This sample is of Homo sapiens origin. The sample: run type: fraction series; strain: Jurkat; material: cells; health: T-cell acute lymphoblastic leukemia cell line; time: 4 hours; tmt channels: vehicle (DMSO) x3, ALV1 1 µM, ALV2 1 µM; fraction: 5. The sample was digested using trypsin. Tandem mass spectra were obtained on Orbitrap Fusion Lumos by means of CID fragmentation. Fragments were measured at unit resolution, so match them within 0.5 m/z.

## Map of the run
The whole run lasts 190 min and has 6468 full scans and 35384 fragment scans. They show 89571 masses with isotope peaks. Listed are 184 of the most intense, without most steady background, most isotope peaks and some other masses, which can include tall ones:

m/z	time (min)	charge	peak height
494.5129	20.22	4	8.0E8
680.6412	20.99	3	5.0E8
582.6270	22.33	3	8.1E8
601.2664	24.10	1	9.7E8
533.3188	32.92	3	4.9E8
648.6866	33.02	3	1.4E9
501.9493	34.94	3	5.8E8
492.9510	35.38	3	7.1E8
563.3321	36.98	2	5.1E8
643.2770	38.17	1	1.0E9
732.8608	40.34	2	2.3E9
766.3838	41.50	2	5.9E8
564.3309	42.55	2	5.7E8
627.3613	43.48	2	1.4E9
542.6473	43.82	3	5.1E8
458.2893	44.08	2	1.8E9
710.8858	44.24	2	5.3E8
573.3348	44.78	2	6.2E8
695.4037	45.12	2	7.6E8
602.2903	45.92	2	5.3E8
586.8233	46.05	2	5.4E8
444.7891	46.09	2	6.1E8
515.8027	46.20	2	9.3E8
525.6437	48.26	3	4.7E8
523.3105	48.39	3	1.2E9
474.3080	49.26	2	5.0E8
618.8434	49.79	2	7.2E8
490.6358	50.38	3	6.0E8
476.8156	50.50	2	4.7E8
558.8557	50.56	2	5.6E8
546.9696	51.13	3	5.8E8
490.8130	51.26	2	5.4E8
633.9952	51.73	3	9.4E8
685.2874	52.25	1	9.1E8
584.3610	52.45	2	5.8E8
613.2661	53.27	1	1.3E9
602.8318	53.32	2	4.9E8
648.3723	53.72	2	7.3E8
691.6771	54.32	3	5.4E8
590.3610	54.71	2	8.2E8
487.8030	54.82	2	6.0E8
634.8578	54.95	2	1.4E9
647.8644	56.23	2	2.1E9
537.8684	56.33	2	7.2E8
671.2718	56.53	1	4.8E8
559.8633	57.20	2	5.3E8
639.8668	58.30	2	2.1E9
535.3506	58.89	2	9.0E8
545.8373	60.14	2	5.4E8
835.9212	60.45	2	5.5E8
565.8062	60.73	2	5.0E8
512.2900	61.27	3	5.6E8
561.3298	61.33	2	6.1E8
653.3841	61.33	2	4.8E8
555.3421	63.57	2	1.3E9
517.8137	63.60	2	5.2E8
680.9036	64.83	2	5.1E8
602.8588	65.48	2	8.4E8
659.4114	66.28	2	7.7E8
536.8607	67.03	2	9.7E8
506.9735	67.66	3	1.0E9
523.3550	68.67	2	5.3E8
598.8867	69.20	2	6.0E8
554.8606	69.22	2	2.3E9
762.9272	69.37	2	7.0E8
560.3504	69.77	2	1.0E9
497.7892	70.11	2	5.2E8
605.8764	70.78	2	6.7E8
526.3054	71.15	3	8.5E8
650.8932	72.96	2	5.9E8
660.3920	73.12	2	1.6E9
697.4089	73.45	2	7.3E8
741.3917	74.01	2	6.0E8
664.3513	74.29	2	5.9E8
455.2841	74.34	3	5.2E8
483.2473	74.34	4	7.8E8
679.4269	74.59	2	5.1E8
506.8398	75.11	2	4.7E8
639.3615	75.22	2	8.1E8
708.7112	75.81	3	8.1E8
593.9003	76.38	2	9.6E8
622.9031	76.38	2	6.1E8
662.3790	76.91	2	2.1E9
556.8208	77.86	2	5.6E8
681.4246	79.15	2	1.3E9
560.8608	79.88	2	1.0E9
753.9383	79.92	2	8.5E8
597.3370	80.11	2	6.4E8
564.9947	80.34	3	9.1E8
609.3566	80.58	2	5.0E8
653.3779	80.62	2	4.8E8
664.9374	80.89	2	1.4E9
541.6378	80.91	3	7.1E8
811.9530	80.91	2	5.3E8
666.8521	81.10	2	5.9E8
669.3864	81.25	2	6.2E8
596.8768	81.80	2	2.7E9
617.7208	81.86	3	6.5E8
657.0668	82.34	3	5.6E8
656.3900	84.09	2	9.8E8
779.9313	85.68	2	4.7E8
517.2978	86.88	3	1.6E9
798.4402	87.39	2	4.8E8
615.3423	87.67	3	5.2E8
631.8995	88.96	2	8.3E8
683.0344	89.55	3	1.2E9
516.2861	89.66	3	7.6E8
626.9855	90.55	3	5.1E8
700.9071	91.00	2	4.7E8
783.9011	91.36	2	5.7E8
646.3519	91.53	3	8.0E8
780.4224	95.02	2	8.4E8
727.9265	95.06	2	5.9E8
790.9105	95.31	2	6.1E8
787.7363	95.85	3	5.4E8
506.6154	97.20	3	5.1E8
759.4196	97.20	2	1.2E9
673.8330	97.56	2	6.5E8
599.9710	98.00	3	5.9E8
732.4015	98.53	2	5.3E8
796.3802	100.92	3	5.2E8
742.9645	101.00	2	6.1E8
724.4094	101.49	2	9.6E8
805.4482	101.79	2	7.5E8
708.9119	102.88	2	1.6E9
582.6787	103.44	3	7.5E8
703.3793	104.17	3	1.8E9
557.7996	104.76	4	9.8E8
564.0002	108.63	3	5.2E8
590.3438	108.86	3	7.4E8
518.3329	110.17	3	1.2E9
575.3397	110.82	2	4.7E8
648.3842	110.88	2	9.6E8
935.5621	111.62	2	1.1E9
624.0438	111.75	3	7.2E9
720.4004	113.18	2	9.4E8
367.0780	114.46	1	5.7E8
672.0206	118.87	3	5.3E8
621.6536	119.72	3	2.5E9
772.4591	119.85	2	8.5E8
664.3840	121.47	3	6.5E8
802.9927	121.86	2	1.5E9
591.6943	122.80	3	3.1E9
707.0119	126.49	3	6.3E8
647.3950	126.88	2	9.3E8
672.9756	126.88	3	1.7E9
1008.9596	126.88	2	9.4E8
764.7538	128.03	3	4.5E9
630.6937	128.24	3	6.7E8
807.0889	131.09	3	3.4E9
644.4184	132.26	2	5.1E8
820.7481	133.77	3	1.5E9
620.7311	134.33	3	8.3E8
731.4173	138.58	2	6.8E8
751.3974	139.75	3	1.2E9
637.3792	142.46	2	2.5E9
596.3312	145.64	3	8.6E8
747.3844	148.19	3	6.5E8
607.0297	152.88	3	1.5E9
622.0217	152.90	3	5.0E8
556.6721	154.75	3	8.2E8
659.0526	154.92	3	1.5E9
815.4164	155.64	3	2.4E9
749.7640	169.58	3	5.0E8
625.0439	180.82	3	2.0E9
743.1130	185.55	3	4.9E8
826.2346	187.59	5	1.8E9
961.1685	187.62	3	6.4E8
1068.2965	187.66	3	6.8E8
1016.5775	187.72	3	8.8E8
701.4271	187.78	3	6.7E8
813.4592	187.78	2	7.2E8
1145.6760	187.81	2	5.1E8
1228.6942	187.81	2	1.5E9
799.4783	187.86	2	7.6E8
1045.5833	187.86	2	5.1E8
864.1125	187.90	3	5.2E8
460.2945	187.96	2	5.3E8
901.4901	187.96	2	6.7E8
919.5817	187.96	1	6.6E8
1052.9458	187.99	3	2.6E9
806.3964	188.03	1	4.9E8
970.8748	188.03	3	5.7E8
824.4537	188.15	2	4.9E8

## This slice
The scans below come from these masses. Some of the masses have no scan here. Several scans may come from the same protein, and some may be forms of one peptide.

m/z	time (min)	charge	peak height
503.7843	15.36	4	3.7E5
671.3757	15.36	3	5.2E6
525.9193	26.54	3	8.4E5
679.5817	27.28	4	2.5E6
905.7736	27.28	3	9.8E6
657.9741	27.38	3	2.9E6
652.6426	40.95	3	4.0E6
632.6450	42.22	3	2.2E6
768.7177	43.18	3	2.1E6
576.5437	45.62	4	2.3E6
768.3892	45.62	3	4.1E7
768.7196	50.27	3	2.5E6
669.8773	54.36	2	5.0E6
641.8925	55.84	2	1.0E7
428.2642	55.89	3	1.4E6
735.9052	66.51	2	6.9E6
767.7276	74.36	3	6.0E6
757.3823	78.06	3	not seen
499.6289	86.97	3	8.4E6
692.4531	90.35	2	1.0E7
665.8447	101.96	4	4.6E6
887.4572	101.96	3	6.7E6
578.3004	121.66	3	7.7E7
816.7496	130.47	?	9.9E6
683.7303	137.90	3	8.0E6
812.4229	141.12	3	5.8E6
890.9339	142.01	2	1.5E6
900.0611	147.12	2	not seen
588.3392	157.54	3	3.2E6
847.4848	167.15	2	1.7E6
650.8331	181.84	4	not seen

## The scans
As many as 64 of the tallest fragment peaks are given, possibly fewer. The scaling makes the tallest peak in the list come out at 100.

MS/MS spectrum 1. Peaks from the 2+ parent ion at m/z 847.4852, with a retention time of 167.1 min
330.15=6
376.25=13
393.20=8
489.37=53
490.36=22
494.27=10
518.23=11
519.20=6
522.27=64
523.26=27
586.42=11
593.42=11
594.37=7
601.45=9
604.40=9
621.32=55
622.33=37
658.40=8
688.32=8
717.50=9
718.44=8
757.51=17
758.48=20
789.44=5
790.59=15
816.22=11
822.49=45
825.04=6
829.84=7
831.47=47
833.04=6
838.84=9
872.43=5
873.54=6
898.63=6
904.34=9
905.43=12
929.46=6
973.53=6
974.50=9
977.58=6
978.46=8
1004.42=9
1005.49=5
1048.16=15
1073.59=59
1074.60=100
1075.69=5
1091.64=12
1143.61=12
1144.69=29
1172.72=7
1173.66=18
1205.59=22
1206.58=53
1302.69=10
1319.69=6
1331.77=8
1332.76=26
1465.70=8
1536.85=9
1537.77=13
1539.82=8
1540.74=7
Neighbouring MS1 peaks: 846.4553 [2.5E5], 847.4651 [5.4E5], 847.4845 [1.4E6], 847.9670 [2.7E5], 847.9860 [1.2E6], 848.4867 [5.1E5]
Potential peptides: {"(tmt)-YEVPC(cam)VLDLK(tmt)": 0.99}
Fragment annotation:
m/z 376.25: y1
m/z 393.20: b1
m/z 489.37: y2
m/z 490.36: y2 isotope
m/z 494.27: a2
m/z 522.27: b2
m/z 523.26: b2 isotope
m/z 586.42: y3-H2O
m/z 593.42: a3
m/z 604.40: y3
m/z 621.32: b3
m/z 717.50: y4
m/z 977.58: b6
m/z 1073.59: y7
m/z 1172.72: y8
m/z 1205.59: b8

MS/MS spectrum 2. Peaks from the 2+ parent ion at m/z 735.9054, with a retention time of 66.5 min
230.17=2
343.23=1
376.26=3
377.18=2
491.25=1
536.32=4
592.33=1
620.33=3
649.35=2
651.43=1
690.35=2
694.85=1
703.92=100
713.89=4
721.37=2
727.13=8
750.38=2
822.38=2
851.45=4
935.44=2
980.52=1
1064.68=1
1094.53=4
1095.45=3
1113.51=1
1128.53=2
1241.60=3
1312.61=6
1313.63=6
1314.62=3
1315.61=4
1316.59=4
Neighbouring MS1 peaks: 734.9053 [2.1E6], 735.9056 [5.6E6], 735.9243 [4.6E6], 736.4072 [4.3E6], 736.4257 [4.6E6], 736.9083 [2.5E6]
Potential peptides: {"(tmt)-FNETTLC(cam)K(tmt)": 0.99}
Fragment annotation:
m/z 376.26: y1
m/z 491.25: b2
m/z 536.32: y2
m/z 592.33: a3
m/z 620.33: b3
m/z 649.35: y3
m/z 721.37: b4
m/z 822.38: b5
m/z 851.45: y5
m/z 935.44: b6
m/z 1094.53: y7
m/z 1095.45: b7

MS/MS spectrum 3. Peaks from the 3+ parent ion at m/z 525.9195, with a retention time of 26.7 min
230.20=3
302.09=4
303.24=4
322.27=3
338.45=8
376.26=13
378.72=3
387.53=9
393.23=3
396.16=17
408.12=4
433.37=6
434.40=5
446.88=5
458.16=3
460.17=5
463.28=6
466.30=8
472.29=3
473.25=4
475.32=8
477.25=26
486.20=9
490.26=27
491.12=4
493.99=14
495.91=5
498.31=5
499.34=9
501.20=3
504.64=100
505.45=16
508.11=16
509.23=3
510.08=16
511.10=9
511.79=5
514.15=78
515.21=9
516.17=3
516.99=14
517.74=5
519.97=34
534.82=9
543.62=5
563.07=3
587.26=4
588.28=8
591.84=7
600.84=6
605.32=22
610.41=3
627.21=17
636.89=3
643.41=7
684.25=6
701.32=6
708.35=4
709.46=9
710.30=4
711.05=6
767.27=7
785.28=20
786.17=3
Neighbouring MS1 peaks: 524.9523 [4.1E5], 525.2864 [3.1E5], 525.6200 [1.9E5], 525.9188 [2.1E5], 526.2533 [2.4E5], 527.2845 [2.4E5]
Potential peptides: {"HNM(ox)DIGTWDNK(tmt)": 0.98}
Fragment annotation:
m/z 376.26: y1
m/z 396.16: y4(2+)
m/z 472.29: y2-H2O
m/z 473.25: y2-NH3
m/z 475.32: y6(2+)
m/z 477.25: b8-H2O(2+)
m/z 486.20: b8(2+)
m/z 490.26: y2
m/z 491.12: y2 isotope
m/z 514.15: b4
m/z 515.21: b4 isotope
m/z 519.97: precursor-H2O(3+)
m/z 534.82: b9-H2O(2+)
m/z 587.26: y3-H2O
m/z 588.28: y3-NH3
m/z 605.32: y3
m/z 627.21: b5
m/z 684.25: b6
m/z 785.28: b7
m/z 786.17: b7 isotope

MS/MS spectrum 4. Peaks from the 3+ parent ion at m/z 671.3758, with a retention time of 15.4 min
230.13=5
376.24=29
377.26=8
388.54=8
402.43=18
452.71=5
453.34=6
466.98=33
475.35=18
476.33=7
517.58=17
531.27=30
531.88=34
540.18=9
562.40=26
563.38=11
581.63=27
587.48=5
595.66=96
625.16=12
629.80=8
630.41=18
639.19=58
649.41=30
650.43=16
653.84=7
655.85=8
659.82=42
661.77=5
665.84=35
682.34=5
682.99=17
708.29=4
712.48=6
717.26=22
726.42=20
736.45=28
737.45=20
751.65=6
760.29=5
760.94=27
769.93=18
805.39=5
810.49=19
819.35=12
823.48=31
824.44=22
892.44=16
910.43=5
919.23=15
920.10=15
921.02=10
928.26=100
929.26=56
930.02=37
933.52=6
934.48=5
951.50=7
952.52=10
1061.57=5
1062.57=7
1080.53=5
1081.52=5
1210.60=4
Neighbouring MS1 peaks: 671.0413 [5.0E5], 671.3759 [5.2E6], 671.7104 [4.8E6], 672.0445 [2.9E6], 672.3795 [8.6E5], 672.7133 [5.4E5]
Potential peptides: {"(tmt)-K(tmt)SEEEQSSSSVK(tmt)": 0.99}
Fragment annotation:
m/z 376.24: y1
m/z 377.26: y1 isotope
m/z 402.43: b3(2+)
m/z 466.98: b4(2+)
m/z 475.35: y2
m/z 531.27: b5(2+)
m/z 562.40: y3
m/z 563.38: y3 isotope
m/z 587.48: b1
m/z 595.66: b6(2+)
m/z 629.80: b7-H2O(2+)
m/z 639.19: b7(2+)
m/z 649.41: y4
m/z 650.43: y4 isotope
m/z 682.34: b8(2+)
m/z 736.45: y5
m/z 819.35: b11(2+)
m/z 823.48: y6
m/z 933.52: y7-H2O
m/z 951.50: y7
m/z 1061.57: b5
m/z 1062.57: y8-H2O
m/z 1080.53: y8

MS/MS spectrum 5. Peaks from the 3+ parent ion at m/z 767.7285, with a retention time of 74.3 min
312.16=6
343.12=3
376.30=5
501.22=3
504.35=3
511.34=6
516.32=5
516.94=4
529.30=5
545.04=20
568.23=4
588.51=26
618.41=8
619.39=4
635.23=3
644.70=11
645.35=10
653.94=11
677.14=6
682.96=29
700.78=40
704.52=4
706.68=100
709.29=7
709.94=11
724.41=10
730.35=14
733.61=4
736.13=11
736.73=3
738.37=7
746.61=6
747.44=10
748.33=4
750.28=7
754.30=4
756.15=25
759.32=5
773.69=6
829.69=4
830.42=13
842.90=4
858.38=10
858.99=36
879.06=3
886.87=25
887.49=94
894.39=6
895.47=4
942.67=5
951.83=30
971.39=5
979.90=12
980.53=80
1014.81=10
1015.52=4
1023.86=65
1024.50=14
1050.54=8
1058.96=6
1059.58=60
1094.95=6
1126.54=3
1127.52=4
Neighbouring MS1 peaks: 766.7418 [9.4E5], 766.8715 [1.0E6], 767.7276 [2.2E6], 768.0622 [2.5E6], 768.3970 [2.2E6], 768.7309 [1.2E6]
Potential peptides: {"LAASGEGGLQELSGHFENQK(tmt)": 0.99}
Fragment annotation:
m/z 343.12: b4
m/z 376.30: y1
m/z 504.35: y2
m/z 511.34: b6-H2O
m/z 529.30: b6
m/z 545.04: y7(2+)
m/z 568.23: b7-H2O
m/z 588.51: y8(2+)
m/z 618.41: y3
m/z 619.39: y3 isotope
m/z 653.94: y16(3+)
m/z 682.96: y17(3+)
m/z 704.52: b15(2+)
m/z 706.68: y18(3+)
m/z 709.29: y10(2+)
m/z 730.35: y4-NH3 or y19(3+)
m/z 738.37: b9-H2O
m/z 747.44: y4
m/z 748.33: y4 isotope
m/z 756.15: b9
m/z 773.69: y11(2+)
m/z 830.42: y12(2+)
m/z 858.38: y13(2+)
m/z 886.87: y14(2+)
m/z 894.39: y5
m/z 951.83: y15(2+)
m/z 979.90: y16(2+)
m/z 1023.86: y17(2+)
m/z 1058.96: y18(2+)
m/z 1126.54: b12

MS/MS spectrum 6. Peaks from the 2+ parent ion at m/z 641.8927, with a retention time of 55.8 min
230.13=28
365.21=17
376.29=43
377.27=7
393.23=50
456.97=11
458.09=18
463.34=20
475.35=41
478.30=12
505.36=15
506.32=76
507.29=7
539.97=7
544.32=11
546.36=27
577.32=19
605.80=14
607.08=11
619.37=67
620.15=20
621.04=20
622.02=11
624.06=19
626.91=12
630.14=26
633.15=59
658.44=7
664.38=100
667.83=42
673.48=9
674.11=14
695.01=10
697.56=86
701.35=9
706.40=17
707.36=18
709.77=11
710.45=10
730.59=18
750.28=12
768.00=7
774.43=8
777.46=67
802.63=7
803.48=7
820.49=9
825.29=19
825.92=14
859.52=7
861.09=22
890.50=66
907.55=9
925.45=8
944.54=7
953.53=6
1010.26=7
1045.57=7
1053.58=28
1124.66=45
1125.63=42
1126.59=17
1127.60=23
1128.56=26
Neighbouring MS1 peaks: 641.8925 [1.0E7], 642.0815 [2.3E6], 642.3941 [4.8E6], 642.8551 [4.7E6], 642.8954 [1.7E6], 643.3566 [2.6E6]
Potential peptides: {"(tmt)-YLISNSK(tmt)": 0.99}
Fragment annotation:
m/z 365.21: a1
m/z 376.29: y1
m/z 377.27: y1 isotope
m/z 393.23: b1
m/z 463.34: y2
m/z 478.30: a2
m/z 506.32: b2
m/z 507.29: b2 isotope
m/z 577.32: y3
m/z 619.37: b3
m/z 633.15: precursor-H2O(2+)
m/z 664.38: y4
m/z 706.40: b4
m/z 777.46: y5
m/z 802.63: b5-H2O
m/z 803.48: b5-NH3
m/z 820.49: b5
m/z 890.50: y6
m/z 907.55: b6

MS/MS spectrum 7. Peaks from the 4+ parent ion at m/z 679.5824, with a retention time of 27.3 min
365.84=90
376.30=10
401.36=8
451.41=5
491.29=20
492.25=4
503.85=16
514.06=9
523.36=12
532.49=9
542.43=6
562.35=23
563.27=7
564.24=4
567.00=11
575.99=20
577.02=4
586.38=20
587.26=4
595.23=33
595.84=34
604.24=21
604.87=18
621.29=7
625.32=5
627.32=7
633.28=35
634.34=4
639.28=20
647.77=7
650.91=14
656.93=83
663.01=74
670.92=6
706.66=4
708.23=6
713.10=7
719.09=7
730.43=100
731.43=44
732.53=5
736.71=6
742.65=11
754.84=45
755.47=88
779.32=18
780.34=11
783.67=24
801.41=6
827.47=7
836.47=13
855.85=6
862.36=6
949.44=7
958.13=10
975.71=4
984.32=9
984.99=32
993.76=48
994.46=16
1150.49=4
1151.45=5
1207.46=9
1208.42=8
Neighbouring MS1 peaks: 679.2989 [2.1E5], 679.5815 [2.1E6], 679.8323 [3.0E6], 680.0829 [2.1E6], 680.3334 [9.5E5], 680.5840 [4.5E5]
Potential peptides: {"(tmt)-SC(cam)SGPGSGSGSGPGPSSGPGAAPAADK(tmt)": 0.99}
Fragment annotation:
m/z 365.84: y5(2+)
m/z 376.30: y1
m/z 401.36: y6(2+)
m/z 491.29: y2
m/z 492.25: y2 isotope
m/z 503.85: b9(2+)
m/z 514.06: y9(2+)
m/z 532.49: b10(2+)
m/z 542.43: y10(2+)
m/z 562.35: y3
m/z 563.27: y3 isotope
m/z 575.99: b11(2+)
m/z 604.24: b12(2+) or b4-NH3
m/z 621.29: b4
m/z 633.28: y4
m/z 634.34: y4 isotope
m/z 706.66: y14(2+)
m/z 730.43: y5
m/z 731.43: y5 isotope
m/z 754.84: y15(2+)
m/z 783.67: y16(2+)
m/z 801.41: y6
m/z 836.47: b18-H2O(2+)
m/z 862.36: b7
m/z 958.13: b21(2+)
m/z 993.76: b22(2+)
m/z 1150.49: b11
m/z 1207.46: b12
m/z 1208.42: b12 isotope

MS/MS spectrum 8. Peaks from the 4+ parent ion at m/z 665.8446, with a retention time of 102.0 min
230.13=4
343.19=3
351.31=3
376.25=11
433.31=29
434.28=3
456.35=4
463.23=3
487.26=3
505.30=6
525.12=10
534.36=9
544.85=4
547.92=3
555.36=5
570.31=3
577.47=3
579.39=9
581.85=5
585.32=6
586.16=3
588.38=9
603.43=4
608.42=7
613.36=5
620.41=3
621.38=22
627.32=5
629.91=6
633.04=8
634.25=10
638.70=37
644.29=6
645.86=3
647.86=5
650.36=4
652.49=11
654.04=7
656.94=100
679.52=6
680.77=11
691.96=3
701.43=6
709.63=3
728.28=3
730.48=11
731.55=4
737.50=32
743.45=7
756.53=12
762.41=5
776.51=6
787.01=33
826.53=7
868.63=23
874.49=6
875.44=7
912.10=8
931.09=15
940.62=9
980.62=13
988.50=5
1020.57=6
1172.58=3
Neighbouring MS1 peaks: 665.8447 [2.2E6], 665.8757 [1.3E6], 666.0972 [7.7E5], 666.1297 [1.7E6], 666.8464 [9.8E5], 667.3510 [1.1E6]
Potential peptides: {"(tmt)-FSPIHSTGQQFIYSGC(cam)STGK(tmt)": 0.99}
Fragment annotation:
m/z 376.25: y1
m/z 433.31: y2
m/z 434.28: y2 isotope
m/z 534.36: y3
m/z 603.43: y4-H2O
m/z 621.38: y4
m/z 656.94: b10(2+)
m/z 787.01: b12(2+)
m/z 868.63: b13(2+)
m/z 912.10: b14(2+)
m/z 940.62: b15(2+)
m/z 1020.57: b16(2+)

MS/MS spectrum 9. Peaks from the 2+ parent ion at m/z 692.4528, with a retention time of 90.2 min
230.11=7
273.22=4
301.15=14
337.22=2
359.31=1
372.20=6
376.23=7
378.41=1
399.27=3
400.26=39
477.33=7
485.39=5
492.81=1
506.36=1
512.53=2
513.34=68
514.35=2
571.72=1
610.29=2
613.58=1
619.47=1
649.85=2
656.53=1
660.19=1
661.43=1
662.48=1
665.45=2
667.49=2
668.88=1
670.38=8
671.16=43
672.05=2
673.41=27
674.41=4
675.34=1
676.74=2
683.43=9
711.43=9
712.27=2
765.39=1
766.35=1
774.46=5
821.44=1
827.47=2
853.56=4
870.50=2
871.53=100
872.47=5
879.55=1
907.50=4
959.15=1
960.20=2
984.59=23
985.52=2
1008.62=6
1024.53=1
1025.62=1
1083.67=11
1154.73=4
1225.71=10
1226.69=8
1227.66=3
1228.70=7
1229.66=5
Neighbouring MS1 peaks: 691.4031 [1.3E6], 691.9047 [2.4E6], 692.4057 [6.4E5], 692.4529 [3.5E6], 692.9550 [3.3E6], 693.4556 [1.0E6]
Potential peptides: {"(tmt)-AVLPTPVTK(tmt)": 0.99}
Fragment annotation:
m/z 273.22: a1
m/z 301.15: b1
m/z 372.20: a2
m/z 376.23: y1
m/z 400.26: b2
m/z 477.33: y2
m/z 485.39: a3
m/z 513.34: b3
m/z 514.35: b3 isotope
m/z 673.41: y4
m/z 674.41: y4 isotope
m/z 683.43: precursor-H2O(2+)
m/z 711.43: b5
m/z 712.27: b5 isotope
m/z 774.46: y5
m/z 853.56: y6-H2O
m/z 871.53: y6
m/z 872.47: y6 isotope
m/z 907.50: b7
m/z 984.59: y7
m/z 985.52: y7 isotope
m/z 1008.62: b8
m/z 1083.67: y8

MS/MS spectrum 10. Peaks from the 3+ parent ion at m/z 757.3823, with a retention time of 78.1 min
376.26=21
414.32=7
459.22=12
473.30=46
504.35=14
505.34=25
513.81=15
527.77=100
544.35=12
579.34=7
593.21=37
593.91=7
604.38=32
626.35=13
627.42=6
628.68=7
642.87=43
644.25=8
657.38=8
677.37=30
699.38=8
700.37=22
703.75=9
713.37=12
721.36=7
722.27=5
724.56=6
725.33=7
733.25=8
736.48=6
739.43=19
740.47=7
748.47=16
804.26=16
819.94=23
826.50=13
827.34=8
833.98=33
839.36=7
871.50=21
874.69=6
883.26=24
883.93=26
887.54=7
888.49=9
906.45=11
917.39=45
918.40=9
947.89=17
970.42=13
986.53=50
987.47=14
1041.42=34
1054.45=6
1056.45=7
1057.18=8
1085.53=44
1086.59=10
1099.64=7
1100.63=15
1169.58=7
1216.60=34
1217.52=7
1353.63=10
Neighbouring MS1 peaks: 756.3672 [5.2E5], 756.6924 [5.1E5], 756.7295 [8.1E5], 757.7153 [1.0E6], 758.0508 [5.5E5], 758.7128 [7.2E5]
Potential peptides: {"(tmt)-NDANC(cam)IHMVDN(-nh3)GIVEK(tmt)": 0.70, "another sequence or form": 0.30}
Fragment annotation:
m/z 376.26: y1
m/z 459.22: b2
m/z 505.34: y2
m/z 527.77: b7(2+)
m/z 593.21: b8(2+)
m/z 604.38: y3
m/z 626.35: b4-H2O
m/z 627.42: b4-H2O isotope
m/z 642.87: b9(2+)
m/z 644.25: b4
m/z 677.37: y10(2+)
m/z 699.38: y4-H2O
m/z 700.37: b10(2+) or y4-NH3
m/z 804.26: b5
m/z 833.98: b13(2+)
m/z 871.50: y6
m/z 883.26: b14(2+)
m/z 906.45: y14(2+)
m/z 917.39: b6
m/z 918.40: b6 isotope
m/z 947.89: b15(2+)
m/z 986.53: y7
m/z 987.47: y7 isotope
m/z 1054.45: b7
m/z 1085.53: y8
m/z 1086.59: y8 isotope
m/z 1216.60: y9
m/z 1217.52: y9 isotope
m/z 1353.63: y10

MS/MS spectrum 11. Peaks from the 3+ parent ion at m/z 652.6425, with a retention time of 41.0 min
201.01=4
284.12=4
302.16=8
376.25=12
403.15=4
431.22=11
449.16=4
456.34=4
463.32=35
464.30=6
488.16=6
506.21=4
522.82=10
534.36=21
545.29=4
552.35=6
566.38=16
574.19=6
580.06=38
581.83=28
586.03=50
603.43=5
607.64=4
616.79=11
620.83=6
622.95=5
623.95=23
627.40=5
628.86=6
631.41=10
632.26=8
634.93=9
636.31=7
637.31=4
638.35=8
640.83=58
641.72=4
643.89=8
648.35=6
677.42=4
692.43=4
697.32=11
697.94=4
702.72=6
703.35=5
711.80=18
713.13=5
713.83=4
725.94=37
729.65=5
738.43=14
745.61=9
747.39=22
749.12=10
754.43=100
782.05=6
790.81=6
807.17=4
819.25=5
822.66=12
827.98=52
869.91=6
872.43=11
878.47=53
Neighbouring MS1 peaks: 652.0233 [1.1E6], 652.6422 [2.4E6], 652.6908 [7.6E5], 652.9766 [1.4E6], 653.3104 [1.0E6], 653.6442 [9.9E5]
Potential peptides: {"AETFGGFDSHQMNASK(tmt)": 0.99}
Fragment annotation:
m/z 201.01: b2
m/z 284.12: b3-H2O
m/z 302.16: b3
m/z 376.25: y1
m/z 431.22: b4-H2O
m/z 449.16: b4
m/z 463.32: y2
m/z 464.30: y2 isotope
m/z 506.21: b5
m/z 522.82: y7(2+)
m/z 534.36: y3
m/z 545.29: b6-H2O
m/z 566.38: y8(2+)
m/z 586.03: y14(3+)
m/z 623.95: y9(2+)
m/z 631.41: y4-NH3
m/z 648.35: y4
m/z 697.32: y10(2+)
m/z 711.80: b13(2+)
m/z 725.94: y11(2+)
m/z 738.43: b14-H2O(2+)
m/z 745.61: y12-H2O(2+)
m/z 747.39: b14(2+)
m/z 754.43: y12(2+)
m/z 790.81: b15(2+)
m/z 827.98: y13(2+)
m/z 878.47: y14(2+)

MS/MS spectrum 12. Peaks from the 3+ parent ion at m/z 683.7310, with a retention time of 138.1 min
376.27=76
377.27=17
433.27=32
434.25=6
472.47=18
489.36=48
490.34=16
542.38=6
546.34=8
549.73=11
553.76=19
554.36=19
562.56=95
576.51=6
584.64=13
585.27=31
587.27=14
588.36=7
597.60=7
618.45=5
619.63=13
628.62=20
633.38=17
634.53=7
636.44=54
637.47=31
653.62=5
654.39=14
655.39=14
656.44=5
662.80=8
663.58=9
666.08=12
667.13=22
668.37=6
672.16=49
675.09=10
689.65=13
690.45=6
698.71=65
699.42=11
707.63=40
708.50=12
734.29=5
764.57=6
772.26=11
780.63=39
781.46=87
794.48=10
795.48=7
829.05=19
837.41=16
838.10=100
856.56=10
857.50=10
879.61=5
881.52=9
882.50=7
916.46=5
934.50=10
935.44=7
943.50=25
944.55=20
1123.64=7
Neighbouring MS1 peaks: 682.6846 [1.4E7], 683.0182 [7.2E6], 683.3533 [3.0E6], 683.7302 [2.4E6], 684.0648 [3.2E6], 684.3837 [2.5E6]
Potential peptides: {"(tmt)-ALQLSNSPGASSAFLK(tmt)": 0.99}
Fragment annotation:
m/z 376.27: y1
m/z 377.27: y1 isotope
m/z 489.36: y2
m/z 490.34: y2 isotope
m/z 542.38: b3
m/z 553.76: y9(2+)
m/z 585.27: b10(2+)
m/z 597.60: y10(2+)
m/z 618.45: y3-H2O
m/z 628.62: b11(2+)
m/z 636.44: y3
m/z 654.39: y11(2+)
m/z 672.16: b12(2+)
m/z 707.63: b13(2+)
m/z 794.48: y5
m/z 795.48: y5 isotope
m/z 837.41: b15(2+)
m/z 856.56: b6
m/z 881.52: y6
m/z 943.50: b7

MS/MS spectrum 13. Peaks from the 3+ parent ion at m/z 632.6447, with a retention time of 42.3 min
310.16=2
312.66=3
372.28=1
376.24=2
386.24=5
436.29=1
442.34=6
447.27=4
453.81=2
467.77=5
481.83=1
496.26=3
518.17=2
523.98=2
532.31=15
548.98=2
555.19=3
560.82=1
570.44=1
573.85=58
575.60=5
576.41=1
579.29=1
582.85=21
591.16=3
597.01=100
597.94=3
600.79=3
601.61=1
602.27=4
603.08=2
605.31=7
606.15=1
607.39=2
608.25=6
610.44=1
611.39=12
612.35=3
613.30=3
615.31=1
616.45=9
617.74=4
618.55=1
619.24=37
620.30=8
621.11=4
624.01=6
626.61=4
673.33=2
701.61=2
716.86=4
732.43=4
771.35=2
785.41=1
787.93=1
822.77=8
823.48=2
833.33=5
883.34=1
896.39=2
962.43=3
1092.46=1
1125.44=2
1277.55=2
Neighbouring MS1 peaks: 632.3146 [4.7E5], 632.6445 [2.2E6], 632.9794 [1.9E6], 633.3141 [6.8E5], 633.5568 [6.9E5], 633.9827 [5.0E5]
Potential peptides: {"(tmt)-EHQFYETLPAEM(ox)R": 0.99}
Fragment annotation:
m/z 310.16: y5(2+)
m/z 312.66: b3(2+)
m/z 386.24: b4(2+)
m/z 467.77: b5(2+)
m/z 496.26: b2
m/z 532.31: b6(2+)
m/z 573.85: b7-H2O(2+)
m/z 582.85: b7(2+)
m/z 602.27: y5-NH3
m/z 619.24: y5
m/z 620.30: y5 isotope
m/z 732.43: y6
m/z 771.35: b4
m/z 833.33: y7
m/z 962.43: y8
m/z 1125.44: y9
m/z 1277.55: b8

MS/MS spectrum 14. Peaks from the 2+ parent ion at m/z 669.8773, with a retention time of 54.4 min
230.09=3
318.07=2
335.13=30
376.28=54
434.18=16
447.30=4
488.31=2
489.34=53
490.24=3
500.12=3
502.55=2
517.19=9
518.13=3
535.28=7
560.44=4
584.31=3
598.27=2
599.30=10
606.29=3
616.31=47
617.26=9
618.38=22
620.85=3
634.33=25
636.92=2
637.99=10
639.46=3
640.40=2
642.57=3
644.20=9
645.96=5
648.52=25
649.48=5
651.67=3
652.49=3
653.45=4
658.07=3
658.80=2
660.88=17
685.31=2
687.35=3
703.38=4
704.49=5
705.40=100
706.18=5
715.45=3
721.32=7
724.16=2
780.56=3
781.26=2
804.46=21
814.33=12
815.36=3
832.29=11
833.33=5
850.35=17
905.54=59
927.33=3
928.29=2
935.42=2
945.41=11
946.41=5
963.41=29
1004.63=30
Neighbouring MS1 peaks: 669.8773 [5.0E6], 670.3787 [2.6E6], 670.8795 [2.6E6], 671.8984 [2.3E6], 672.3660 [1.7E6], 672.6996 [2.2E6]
Potential peptides: {"NGYVTVSEIK(tmt)": 0.99}
Fragment annotation:
m/z 318.07: b3-NH3
m/z 335.13: b3
m/z 376.28: y1
m/z 434.18: b4
m/z 489.34: y2
m/z 490.24: y2 isotope
m/z 517.19: b5-H2O
m/z 535.28: b5
m/z 584.31: y8(2+)
m/z 606.29: a6
m/z 616.31: b6-H2O
m/z 618.38: y3
m/z 634.33: b6
m/z 660.88: precursor-H2O(2+)
m/z 687.35: y4-H2O
m/z 703.38: b7-H2O
m/z 705.40: y4
m/z 721.32: b7
m/z 804.46: y5
m/z 832.29: b8-H2O
m/z 850.35: b8
m/z 905.54: y6
m/z 945.41: b9-H2O
m/z 963.41: b9
m/z 1004.63: y7

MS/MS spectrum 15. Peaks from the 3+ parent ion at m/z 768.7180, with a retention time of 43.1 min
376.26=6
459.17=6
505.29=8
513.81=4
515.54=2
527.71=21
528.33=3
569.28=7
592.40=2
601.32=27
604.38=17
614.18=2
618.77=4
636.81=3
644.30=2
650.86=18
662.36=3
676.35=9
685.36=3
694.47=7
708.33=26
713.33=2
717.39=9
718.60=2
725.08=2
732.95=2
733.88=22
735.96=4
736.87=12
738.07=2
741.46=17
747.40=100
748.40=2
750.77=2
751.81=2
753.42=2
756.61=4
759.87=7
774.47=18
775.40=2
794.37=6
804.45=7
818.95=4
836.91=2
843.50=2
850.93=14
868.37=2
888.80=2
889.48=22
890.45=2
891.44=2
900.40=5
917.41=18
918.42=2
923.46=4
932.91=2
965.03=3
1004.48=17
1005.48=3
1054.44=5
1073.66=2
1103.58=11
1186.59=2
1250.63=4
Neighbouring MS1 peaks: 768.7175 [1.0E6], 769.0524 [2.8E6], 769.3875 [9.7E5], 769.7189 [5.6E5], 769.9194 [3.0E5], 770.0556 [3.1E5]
Potential peptides: {"(tmt)-NDANC(cam)IHM(ox)VDN(deam)GIVEK(tmt)": 0.98}
Fragment annotation:
m/z 376.26: y1
m/z 459.17: b2
m/z 505.29: y2
m/z 527.71: b7(2+)
m/z 601.32: b8(2+)
m/z 604.38: y3
m/z 644.30: b4
m/z 650.86: b9(2+)
m/z 685.36: y10-H2O(2+)
m/z 694.47: y10(2+)
m/z 708.33: b10(2+)
m/z 717.39: y4
m/z 774.47: y5
m/z 775.40: y5 isotope
m/z 794.37: b12(2+)
m/z 804.45: b5
m/z 850.93: b13(2+)
m/z 889.48: y6
m/z 890.45: y6 isotope
m/z 917.41: b6
m/z 918.42: b6 isotope
m/z 923.46: y14(2+)
m/z 965.03: b15(2+)
m/z 1004.48: y7
m/z 1005.48: y7 isotope
m/z 1054.44: b7
m/z 1103.58: y8
m/z 1250.63: y9

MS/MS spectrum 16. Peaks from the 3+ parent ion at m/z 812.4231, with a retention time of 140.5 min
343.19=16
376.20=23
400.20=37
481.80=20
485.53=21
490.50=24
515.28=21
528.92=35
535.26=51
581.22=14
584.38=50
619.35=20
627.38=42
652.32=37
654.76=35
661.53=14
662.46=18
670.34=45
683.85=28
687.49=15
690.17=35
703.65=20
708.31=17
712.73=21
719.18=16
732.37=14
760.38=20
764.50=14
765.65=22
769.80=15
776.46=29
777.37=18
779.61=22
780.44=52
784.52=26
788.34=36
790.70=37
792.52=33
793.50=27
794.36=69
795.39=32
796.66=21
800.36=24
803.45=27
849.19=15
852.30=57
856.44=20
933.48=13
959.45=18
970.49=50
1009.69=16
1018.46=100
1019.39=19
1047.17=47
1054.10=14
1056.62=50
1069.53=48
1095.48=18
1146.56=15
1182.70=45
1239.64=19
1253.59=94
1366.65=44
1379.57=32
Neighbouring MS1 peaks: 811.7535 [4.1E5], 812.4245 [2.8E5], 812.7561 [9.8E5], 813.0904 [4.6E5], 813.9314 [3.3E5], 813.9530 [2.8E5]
Potential peptides: {"(tmt)-LPTEWNVLGTDQSLHDAGPR": 0.99}
Fragment annotation:
m/z 343.19: b1
m/z 400.20: y4
m/z 515.28: y5
m/z 627.38: y12(2+)
m/z 652.32: y6
m/z 670.34: b4
m/z 683.85: y13(2+)
m/z 790.70: y15(2+)
m/z 792.52: b12(2+)
m/z 852.30: y8
m/z 856.44: b5
m/z 970.49: b6
m/z 1009.69: b16-H2O(2+)
m/z 1018.46: b16(2+)
m/z 1047.17: y19(2+)
m/z 1054.10: b17(2+)
m/z 1069.53: b7
m/z 1095.48: y10
m/z 1182.70: b8
m/z 1239.64: b9
m/z 1253.59: y12
m/z 1366.65: y13

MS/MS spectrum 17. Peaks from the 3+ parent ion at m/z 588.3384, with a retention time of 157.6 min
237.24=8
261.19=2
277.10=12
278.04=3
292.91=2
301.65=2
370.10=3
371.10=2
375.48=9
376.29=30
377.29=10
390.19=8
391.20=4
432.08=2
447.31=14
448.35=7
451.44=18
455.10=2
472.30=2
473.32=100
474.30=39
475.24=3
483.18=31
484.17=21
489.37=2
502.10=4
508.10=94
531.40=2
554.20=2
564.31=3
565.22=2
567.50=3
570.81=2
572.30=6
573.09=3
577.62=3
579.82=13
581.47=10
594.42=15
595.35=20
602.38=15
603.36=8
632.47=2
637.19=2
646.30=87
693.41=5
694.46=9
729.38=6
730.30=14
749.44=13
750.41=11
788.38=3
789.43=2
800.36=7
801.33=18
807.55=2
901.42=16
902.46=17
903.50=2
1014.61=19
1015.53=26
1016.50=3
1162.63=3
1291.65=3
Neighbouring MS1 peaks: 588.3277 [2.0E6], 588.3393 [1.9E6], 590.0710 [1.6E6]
Potential peptides: {"(tmt)-LSN(deam)GADILFEPK(tmt)": 0.90}
Fragment annotation:
m/z 237.24: y2(2+)
m/z 375.48: y4(2+)
m/z 376.29: y1
m/z 377.29: y1 isotope
m/z 451.44: b7(2+)
m/z 473.32: y2
m/z 474.30: y2 isotope
m/z 508.10: b8(2+)
m/z 581.47: y8(2+) or b9(2+)
m/z 602.38: y3 or b4
m/z 646.30: b10(2+)
m/z 694.46: b11(2+)
m/z 749.44: y4
m/z 788.38: b6
m/z 901.42: b7
m/z 1014.61: b8

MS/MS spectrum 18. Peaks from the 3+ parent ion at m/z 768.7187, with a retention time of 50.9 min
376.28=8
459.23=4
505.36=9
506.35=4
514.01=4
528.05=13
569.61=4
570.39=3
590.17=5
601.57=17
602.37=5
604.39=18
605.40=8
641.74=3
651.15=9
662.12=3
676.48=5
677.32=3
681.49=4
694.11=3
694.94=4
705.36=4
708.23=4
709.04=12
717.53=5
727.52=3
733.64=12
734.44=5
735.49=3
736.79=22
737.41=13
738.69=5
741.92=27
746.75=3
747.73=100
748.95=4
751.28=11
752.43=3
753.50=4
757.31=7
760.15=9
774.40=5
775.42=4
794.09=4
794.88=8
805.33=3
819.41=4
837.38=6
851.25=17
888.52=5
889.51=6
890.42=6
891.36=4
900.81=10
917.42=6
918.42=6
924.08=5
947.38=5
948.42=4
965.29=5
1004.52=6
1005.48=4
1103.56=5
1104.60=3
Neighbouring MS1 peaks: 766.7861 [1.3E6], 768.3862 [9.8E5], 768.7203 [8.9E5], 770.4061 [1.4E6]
The same precursor as scan 15, but 8 min later. The peaks in common include that scan's y1, y2, y3, y4, y5, y6, y7 and y8.
Potential peptides: {"(tmt)-NDANC(cam)IHM(ox)VDN(deam)GIVEK(tmt)": 0.95}
Fragment annotation:
m/z 376.28: y1
m/z 459.23: b2
m/z 505.36: y2
m/z 528.05: b7(2+)
m/z 601.57: b8(2+)
m/z 604.39: y3
m/z 605.40: y3 isotope
m/z 651.15: b9(2+)
m/z 717.53: y4
m/z 741.92: y11-H2O(2+)
m/z 751.28: y11(2+)
m/z 774.40: y5
m/z 851.25: b13(2+)
m/z 889.51: y6
m/z 900.81: b14(2+)
m/z 917.42: b6
m/z 1004.52: y7
m/z 1005.48: y7 isotope
m/z 1103.56: y8
m/z 1104.60: y8 isotope

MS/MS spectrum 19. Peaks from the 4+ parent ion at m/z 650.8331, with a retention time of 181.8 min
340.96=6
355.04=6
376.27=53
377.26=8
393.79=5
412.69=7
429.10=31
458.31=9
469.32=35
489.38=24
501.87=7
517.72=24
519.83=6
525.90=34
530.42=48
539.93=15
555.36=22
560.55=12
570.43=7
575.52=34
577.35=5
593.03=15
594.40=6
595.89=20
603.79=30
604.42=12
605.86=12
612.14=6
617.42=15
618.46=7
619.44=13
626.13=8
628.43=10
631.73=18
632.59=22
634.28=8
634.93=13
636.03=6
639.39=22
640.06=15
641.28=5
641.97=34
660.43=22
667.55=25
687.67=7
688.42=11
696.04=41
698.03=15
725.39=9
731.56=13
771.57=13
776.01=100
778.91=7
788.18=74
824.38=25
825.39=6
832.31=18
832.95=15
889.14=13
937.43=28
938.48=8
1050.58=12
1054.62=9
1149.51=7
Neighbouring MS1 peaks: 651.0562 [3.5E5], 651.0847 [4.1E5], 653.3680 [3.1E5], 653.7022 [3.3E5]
Potential peptides: {"(tmt)-YNSMVLIC(cam)ALM(ox)GSEC(cam)LHK(tmt)": 0.98}
Fragment annotation:
m/z 376.27: y1
m/z 377.26: y1 isotope
m/z 393.79: y4(2+)
m/z 458.31: y5(2+) or y10-H2O(3+)
m/z 469.32: b6(2+)
m/z 501.87: y6(2+)
m/z 517.72: y11(3+)
m/z 525.90: b7(2+)
m/z 530.42: y7(2+)
m/z 555.36: y12(3+)
m/z 577.35: b3-NH3
m/z 594.40: b3
m/z 603.79: y8(2+)
m/z 626.13: y14(3+) or y3
m/z 632.59: b9-H2O(2+)
m/z 660.43: y9(2+)
m/z 696.04: y10(2+)
m/z 698.03: b10(2+)
m/z 725.39: b4
m/z 771.57: b11(2+)
m/z 776.01: y11(2+)
m/z 824.38: b5
m/z 825.39: b5 isotope
m/z 832.31: y12(2+)
m/z 889.14: y13(2+)
m/z 937.43: b6
m/z 1050.58: b7

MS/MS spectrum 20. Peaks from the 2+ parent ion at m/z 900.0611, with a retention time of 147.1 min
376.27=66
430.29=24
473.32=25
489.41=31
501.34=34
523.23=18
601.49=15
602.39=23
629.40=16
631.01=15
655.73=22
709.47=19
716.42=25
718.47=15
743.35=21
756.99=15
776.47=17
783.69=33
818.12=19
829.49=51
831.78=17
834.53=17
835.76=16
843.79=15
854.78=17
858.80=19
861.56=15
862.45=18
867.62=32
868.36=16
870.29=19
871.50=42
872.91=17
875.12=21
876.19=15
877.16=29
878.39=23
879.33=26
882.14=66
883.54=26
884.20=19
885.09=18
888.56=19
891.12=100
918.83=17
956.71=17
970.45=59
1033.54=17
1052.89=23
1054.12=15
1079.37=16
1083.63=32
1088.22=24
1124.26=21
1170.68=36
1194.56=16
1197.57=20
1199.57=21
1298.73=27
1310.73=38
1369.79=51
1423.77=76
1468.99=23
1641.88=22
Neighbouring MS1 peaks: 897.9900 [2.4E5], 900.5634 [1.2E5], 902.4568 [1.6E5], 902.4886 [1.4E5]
Potential peptides: {"(tmt)-TVAQNQVLNLIK(tmt)": 0.99}
Fragment annotation:
m/z 376.27: y1
m/z 430.29: b2
m/z 473.32: a3
m/z 489.41: y2
m/z 501.34: b3
m/z 602.39: y3
m/z 629.40: b4
m/z 716.42: y4
m/z 743.35: b5
m/z 829.49: y5
m/z 871.50: b6
m/z 891.12: precursor-H2O(2+)
m/z 970.45: b7
m/z 1083.63: b8
m/z 1170.68: y8
m/z 1197.57: b9
m/z 1298.73: y9
m/z 1310.73: b10
m/z 1369.79: y10
m/z 1423.77: b11
m/z 1468.99: y11

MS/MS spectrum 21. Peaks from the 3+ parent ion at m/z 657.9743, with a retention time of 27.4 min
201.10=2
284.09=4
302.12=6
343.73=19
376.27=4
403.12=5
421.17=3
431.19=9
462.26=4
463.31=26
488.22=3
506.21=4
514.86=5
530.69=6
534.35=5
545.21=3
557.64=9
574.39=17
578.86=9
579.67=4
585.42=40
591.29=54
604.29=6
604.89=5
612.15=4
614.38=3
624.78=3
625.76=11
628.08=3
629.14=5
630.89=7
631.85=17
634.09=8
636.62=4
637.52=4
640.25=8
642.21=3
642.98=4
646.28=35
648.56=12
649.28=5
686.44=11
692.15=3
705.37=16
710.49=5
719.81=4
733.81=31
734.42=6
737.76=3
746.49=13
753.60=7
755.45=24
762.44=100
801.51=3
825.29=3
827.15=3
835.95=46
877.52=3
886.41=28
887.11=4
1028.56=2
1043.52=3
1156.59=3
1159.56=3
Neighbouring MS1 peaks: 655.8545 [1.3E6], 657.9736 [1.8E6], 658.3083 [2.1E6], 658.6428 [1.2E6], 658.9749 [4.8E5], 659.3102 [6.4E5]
Relative to scan 11, the neutral mass is about 16.00 Da heavier. The peaks in common include that scan's b2, b3, b5, y1, y2, y3 and y4. Moved by the same mass, divided by the ion's charge: that scan's b13(2+) to 719.81, b14(2+) to 755.45, y8(2+) to 574.39, y9(2+) to 631.85, y10(2+) to 705.37.
Potential peptides: {"AETFGGFDSHQM(ox)NASK(tmt)": 0.99}
Fragment annotation:
m/z 201.10: b2
m/z 284.09: b3-H2O
m/z 302.12: b3
m/z 376.27: y1
m/z 431.19: b4-H2O
m/z 462.26: y6(2+)
m/z 463.31: y2
m/z 488.22: b5-H2O
m/z 506.21: b5
m/z 534.35: y3
m/z 545.21: b6-H2O
m/z 557.64: y13(3+)
m/z 574.39: y8(2+)
m/z 585.42: y14-H2O(3+)
m/z 591.29: y14(3+)
m/z 631.85: y9(2+)
m/z 648.56: y4
m/z 705.37: y10(2+)
m/z 710.49: b7
m/z 719.81: b13(2+)
m/z 733.81: y11(2+)
m/z 746.49: b14-H2O(2+)
m/z 755.45: b14(2+)
m/z 762.44: y12(2+)
m/z 825.29: b8
m/z 835.95: y13(2+)
m/z 886.41: y14(2+)
m/z 1043.52: y7-NH3

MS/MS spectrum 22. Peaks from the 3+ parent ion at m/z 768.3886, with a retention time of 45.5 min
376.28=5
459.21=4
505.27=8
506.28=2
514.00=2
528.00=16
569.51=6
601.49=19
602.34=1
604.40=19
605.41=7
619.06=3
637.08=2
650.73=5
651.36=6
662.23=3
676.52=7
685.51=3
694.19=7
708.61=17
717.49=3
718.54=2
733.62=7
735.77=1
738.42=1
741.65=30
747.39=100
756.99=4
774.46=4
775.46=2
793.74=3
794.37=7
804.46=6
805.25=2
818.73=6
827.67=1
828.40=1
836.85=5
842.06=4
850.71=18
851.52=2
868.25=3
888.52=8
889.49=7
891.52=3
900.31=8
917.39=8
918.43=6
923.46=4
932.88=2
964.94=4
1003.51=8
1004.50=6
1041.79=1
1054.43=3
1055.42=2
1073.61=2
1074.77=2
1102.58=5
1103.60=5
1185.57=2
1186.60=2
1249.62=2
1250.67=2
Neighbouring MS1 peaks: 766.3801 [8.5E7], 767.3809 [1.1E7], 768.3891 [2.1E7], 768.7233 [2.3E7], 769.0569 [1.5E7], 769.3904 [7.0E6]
Compared with scan 15, this peptide measures about 0.99 Da lighter. The peaks in common include that scan's b9(2+), b10(2+), b13(2+), y1, y2, y3, y4 and y5.
Potential peptides: {"(tmt)-NDANC(cam)IHM(ox)VDNGIVEK(tmt)": 0.99}
Fragment annotation:
m/z 376.28: y1
m/z 459.21: b2
m/z 505.27: y2
m/z 506.28: y2 isotope
m/z 528.00: b7(2+)
m/z 601.49: b8(2+)
m/z 604.40: y3
m/z 605.41: y3 isotope
m/z 650.73: b9(2+)
m/z 708.61: b10(2+)
m/z 717.49: y4
m/z 741.65: y11-H2O(2+)
m/z 774.46: y5
m/z 775.46: y5 isotope
m/z 804.46: b5
m/z 850.71: b13(2+)
m/z 888.52: y6
m/z 900.31: b14(2+) or b6-NH3
m/z 917.39: b6
m/z 918.43: b6 isotope
m/z 1003.51: y7
m/z 1004.50: y7 isotope
m/z 1054.43: b7
m/z 1055.42: b7 isotope
m/z 1102.58: y8
m/z 1249.62: y9

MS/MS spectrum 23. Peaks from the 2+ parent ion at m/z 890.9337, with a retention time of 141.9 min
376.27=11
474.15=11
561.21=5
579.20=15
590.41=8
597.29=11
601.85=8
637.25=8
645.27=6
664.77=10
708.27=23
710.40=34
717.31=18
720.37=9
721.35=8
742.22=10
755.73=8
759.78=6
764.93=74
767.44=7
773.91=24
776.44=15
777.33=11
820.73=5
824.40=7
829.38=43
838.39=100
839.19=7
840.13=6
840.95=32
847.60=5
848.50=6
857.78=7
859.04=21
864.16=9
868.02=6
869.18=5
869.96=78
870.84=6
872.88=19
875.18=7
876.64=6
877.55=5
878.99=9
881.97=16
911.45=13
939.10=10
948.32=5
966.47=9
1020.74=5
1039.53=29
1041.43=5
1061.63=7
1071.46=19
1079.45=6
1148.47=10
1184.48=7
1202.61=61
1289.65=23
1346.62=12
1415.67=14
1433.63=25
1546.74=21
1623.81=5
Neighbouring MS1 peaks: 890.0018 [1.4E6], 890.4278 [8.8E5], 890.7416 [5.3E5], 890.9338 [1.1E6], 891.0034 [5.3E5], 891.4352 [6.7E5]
Potential peptides: {"(tmt)-YGFLGGSQYSGSLES": 0.99}
Fragment annotation:
m/z 474.15: y5-H2O
m/z 561.21: y6-H2O
m/z 579.20: y6
m/z 597.29: b3
m/z 710.40: b4
m/z 742.22: y7
m/z 767.44: b5
m/z 824.40: b6
m/z 881.97: precursor-H2O(2+)
m/z 911.45: b7
m/z 1039.53: b8
m/z 1071.46: y11
m/z 1202.61: b9
m/z 1289.65: b10
m/z 1346.62: b11
m/z 1415.67: b12-H2O
m/z 1433.63: b12
m/z 1546.74: b13

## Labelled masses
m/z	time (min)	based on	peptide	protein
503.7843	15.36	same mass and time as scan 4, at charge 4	(tmt)-K(tmt)SEEEQSSSSVK(tmt)	HNRNPC
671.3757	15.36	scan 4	(tmt)-K(tmt)SEEEQSSSSVK(tmt)	HNRNPC
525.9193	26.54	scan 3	HNM(ox)DIGTWDNK(tmt)	YTHDF2 (or a close relative)
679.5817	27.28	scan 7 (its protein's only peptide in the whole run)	(tmt)-SC(cam)SGPGSGSGSGPGPSSGPGAAPAADK(tmt)	ABTB3 (rests on one peptide)
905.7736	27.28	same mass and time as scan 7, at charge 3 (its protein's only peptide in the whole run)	(tmt)-SC(cam)SGPGSGSGSGPGPSSGPGAAPAADK(tmt)	ABTB3 (rests on one peptide)
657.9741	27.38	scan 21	AETFGGFDSHQM(ox)NASK(tmt)	AKAP13
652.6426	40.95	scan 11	AETFGGFDSHQMNASK(tmt)	AKAP13
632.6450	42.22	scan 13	(tmt)-EHQFYETLPAEM(ox)R	IP6K2
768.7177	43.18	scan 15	(tmt)-NDANC(cam)IHM(ox)VDN(deam)GIVEK(tmt)	RAP1GDS1
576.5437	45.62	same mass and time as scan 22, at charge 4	(tmt)-NDANC(cam)IHM(ox)VDNGIVEK(tmt)	RAP1GDS1
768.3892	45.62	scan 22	(tmt)-NDANC(cam)IHM(ox)VDNGIVEK(tmt)	RAP1GDS1
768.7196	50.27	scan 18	(tmt)-NDANC(cam)IHM(ox)VDN(deam)GIVEK(tmt)	RAP1GDS1
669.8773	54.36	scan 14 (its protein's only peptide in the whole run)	NGYVTVSEIK(tmt)	SNF8 (rests on one peptide)
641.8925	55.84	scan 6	(tmt)-YLISNSK(tmt)	DCAF11
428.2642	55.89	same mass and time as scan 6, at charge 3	(tmt)-YLISNSK(tmt)	DCAF11
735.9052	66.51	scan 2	(tmt)-FNETTLC(cam)K(tmt)	IP6K2
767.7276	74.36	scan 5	LAASGEGGLQELSGHFENQK(tmt)	DBN1
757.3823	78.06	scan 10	(tmt)-NDANC(cam)IHMVDN(-nh3)GIVEK(tmt) (uncertain)	RAP1GDS1, if the peptide is right
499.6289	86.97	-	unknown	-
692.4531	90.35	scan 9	(tmt)-AVLPTPVTK(tmt)	PHF2
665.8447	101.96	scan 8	(tmt)-FSPIHSTGQQFIYSGC(cam)STGK(tmt)	DCAF11
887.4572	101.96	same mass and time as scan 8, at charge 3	(tmt)-FSPIHSTGQQFIYSGC(cam)STGK(tmt)	DCAF11
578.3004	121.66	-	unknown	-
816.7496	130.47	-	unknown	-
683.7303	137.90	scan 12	(tmt)-ALQLSNSPGASSAFLK(tmt)	AKAP13
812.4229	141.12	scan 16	(tmt)-LPTEWNVLGTDQSLHDAGPR	AKAP13
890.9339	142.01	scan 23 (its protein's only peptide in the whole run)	(tmt)-YGFLGGSQYSGSLES	TBC1D10B (rests on one peptide)
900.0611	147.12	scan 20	(tmt)-TVAQNQVLNLIK(tmt)	RPA2
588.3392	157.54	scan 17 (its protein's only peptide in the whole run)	(tmt)-LSN(deam)GADILFEPK(tmt)	JAKMIP1 (rests on one peptide)
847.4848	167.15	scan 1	(tmt)-YEVPC(cam)VLDLK(tmt)	IP6K2
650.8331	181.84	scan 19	(tmt)-YNSMVLIC(cam)ALM(ox)GSEC(cam)LHK(tmt)	RAP1GDS1

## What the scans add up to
- Scans 1, 2 and 13: 3 peptides of Inositol hexakisphosphate kinase 2 (IP6K2, Q9UHH9). These scans cover residues 35-42, 48-60 and 213-222 of its 426 residues.
- Scans 6 and 8: 2 peptides of DDB1- and CUL4-associated factor 11 (DCAF11, Q8TEB1). These scans cover residues 369-375 and 445-464 of its 546 residues.
- Scans 11, 12, 16 and 21: 3 peptides of A-kinase anchor protein 13 (AKAP13, Q12802). These scans cover residues 145-164, 977-992 and 2465-2480 of its 2813 residues.
- Scans 15, 18, 19 and 22: 2 peptides of Rap1 GTPase-GDP dissociation stimulator 1 (RAP1GDS1, P52306). These scans cover residues 346-361 and 553-570 of its 607 residues. Scan 10 may belong here too.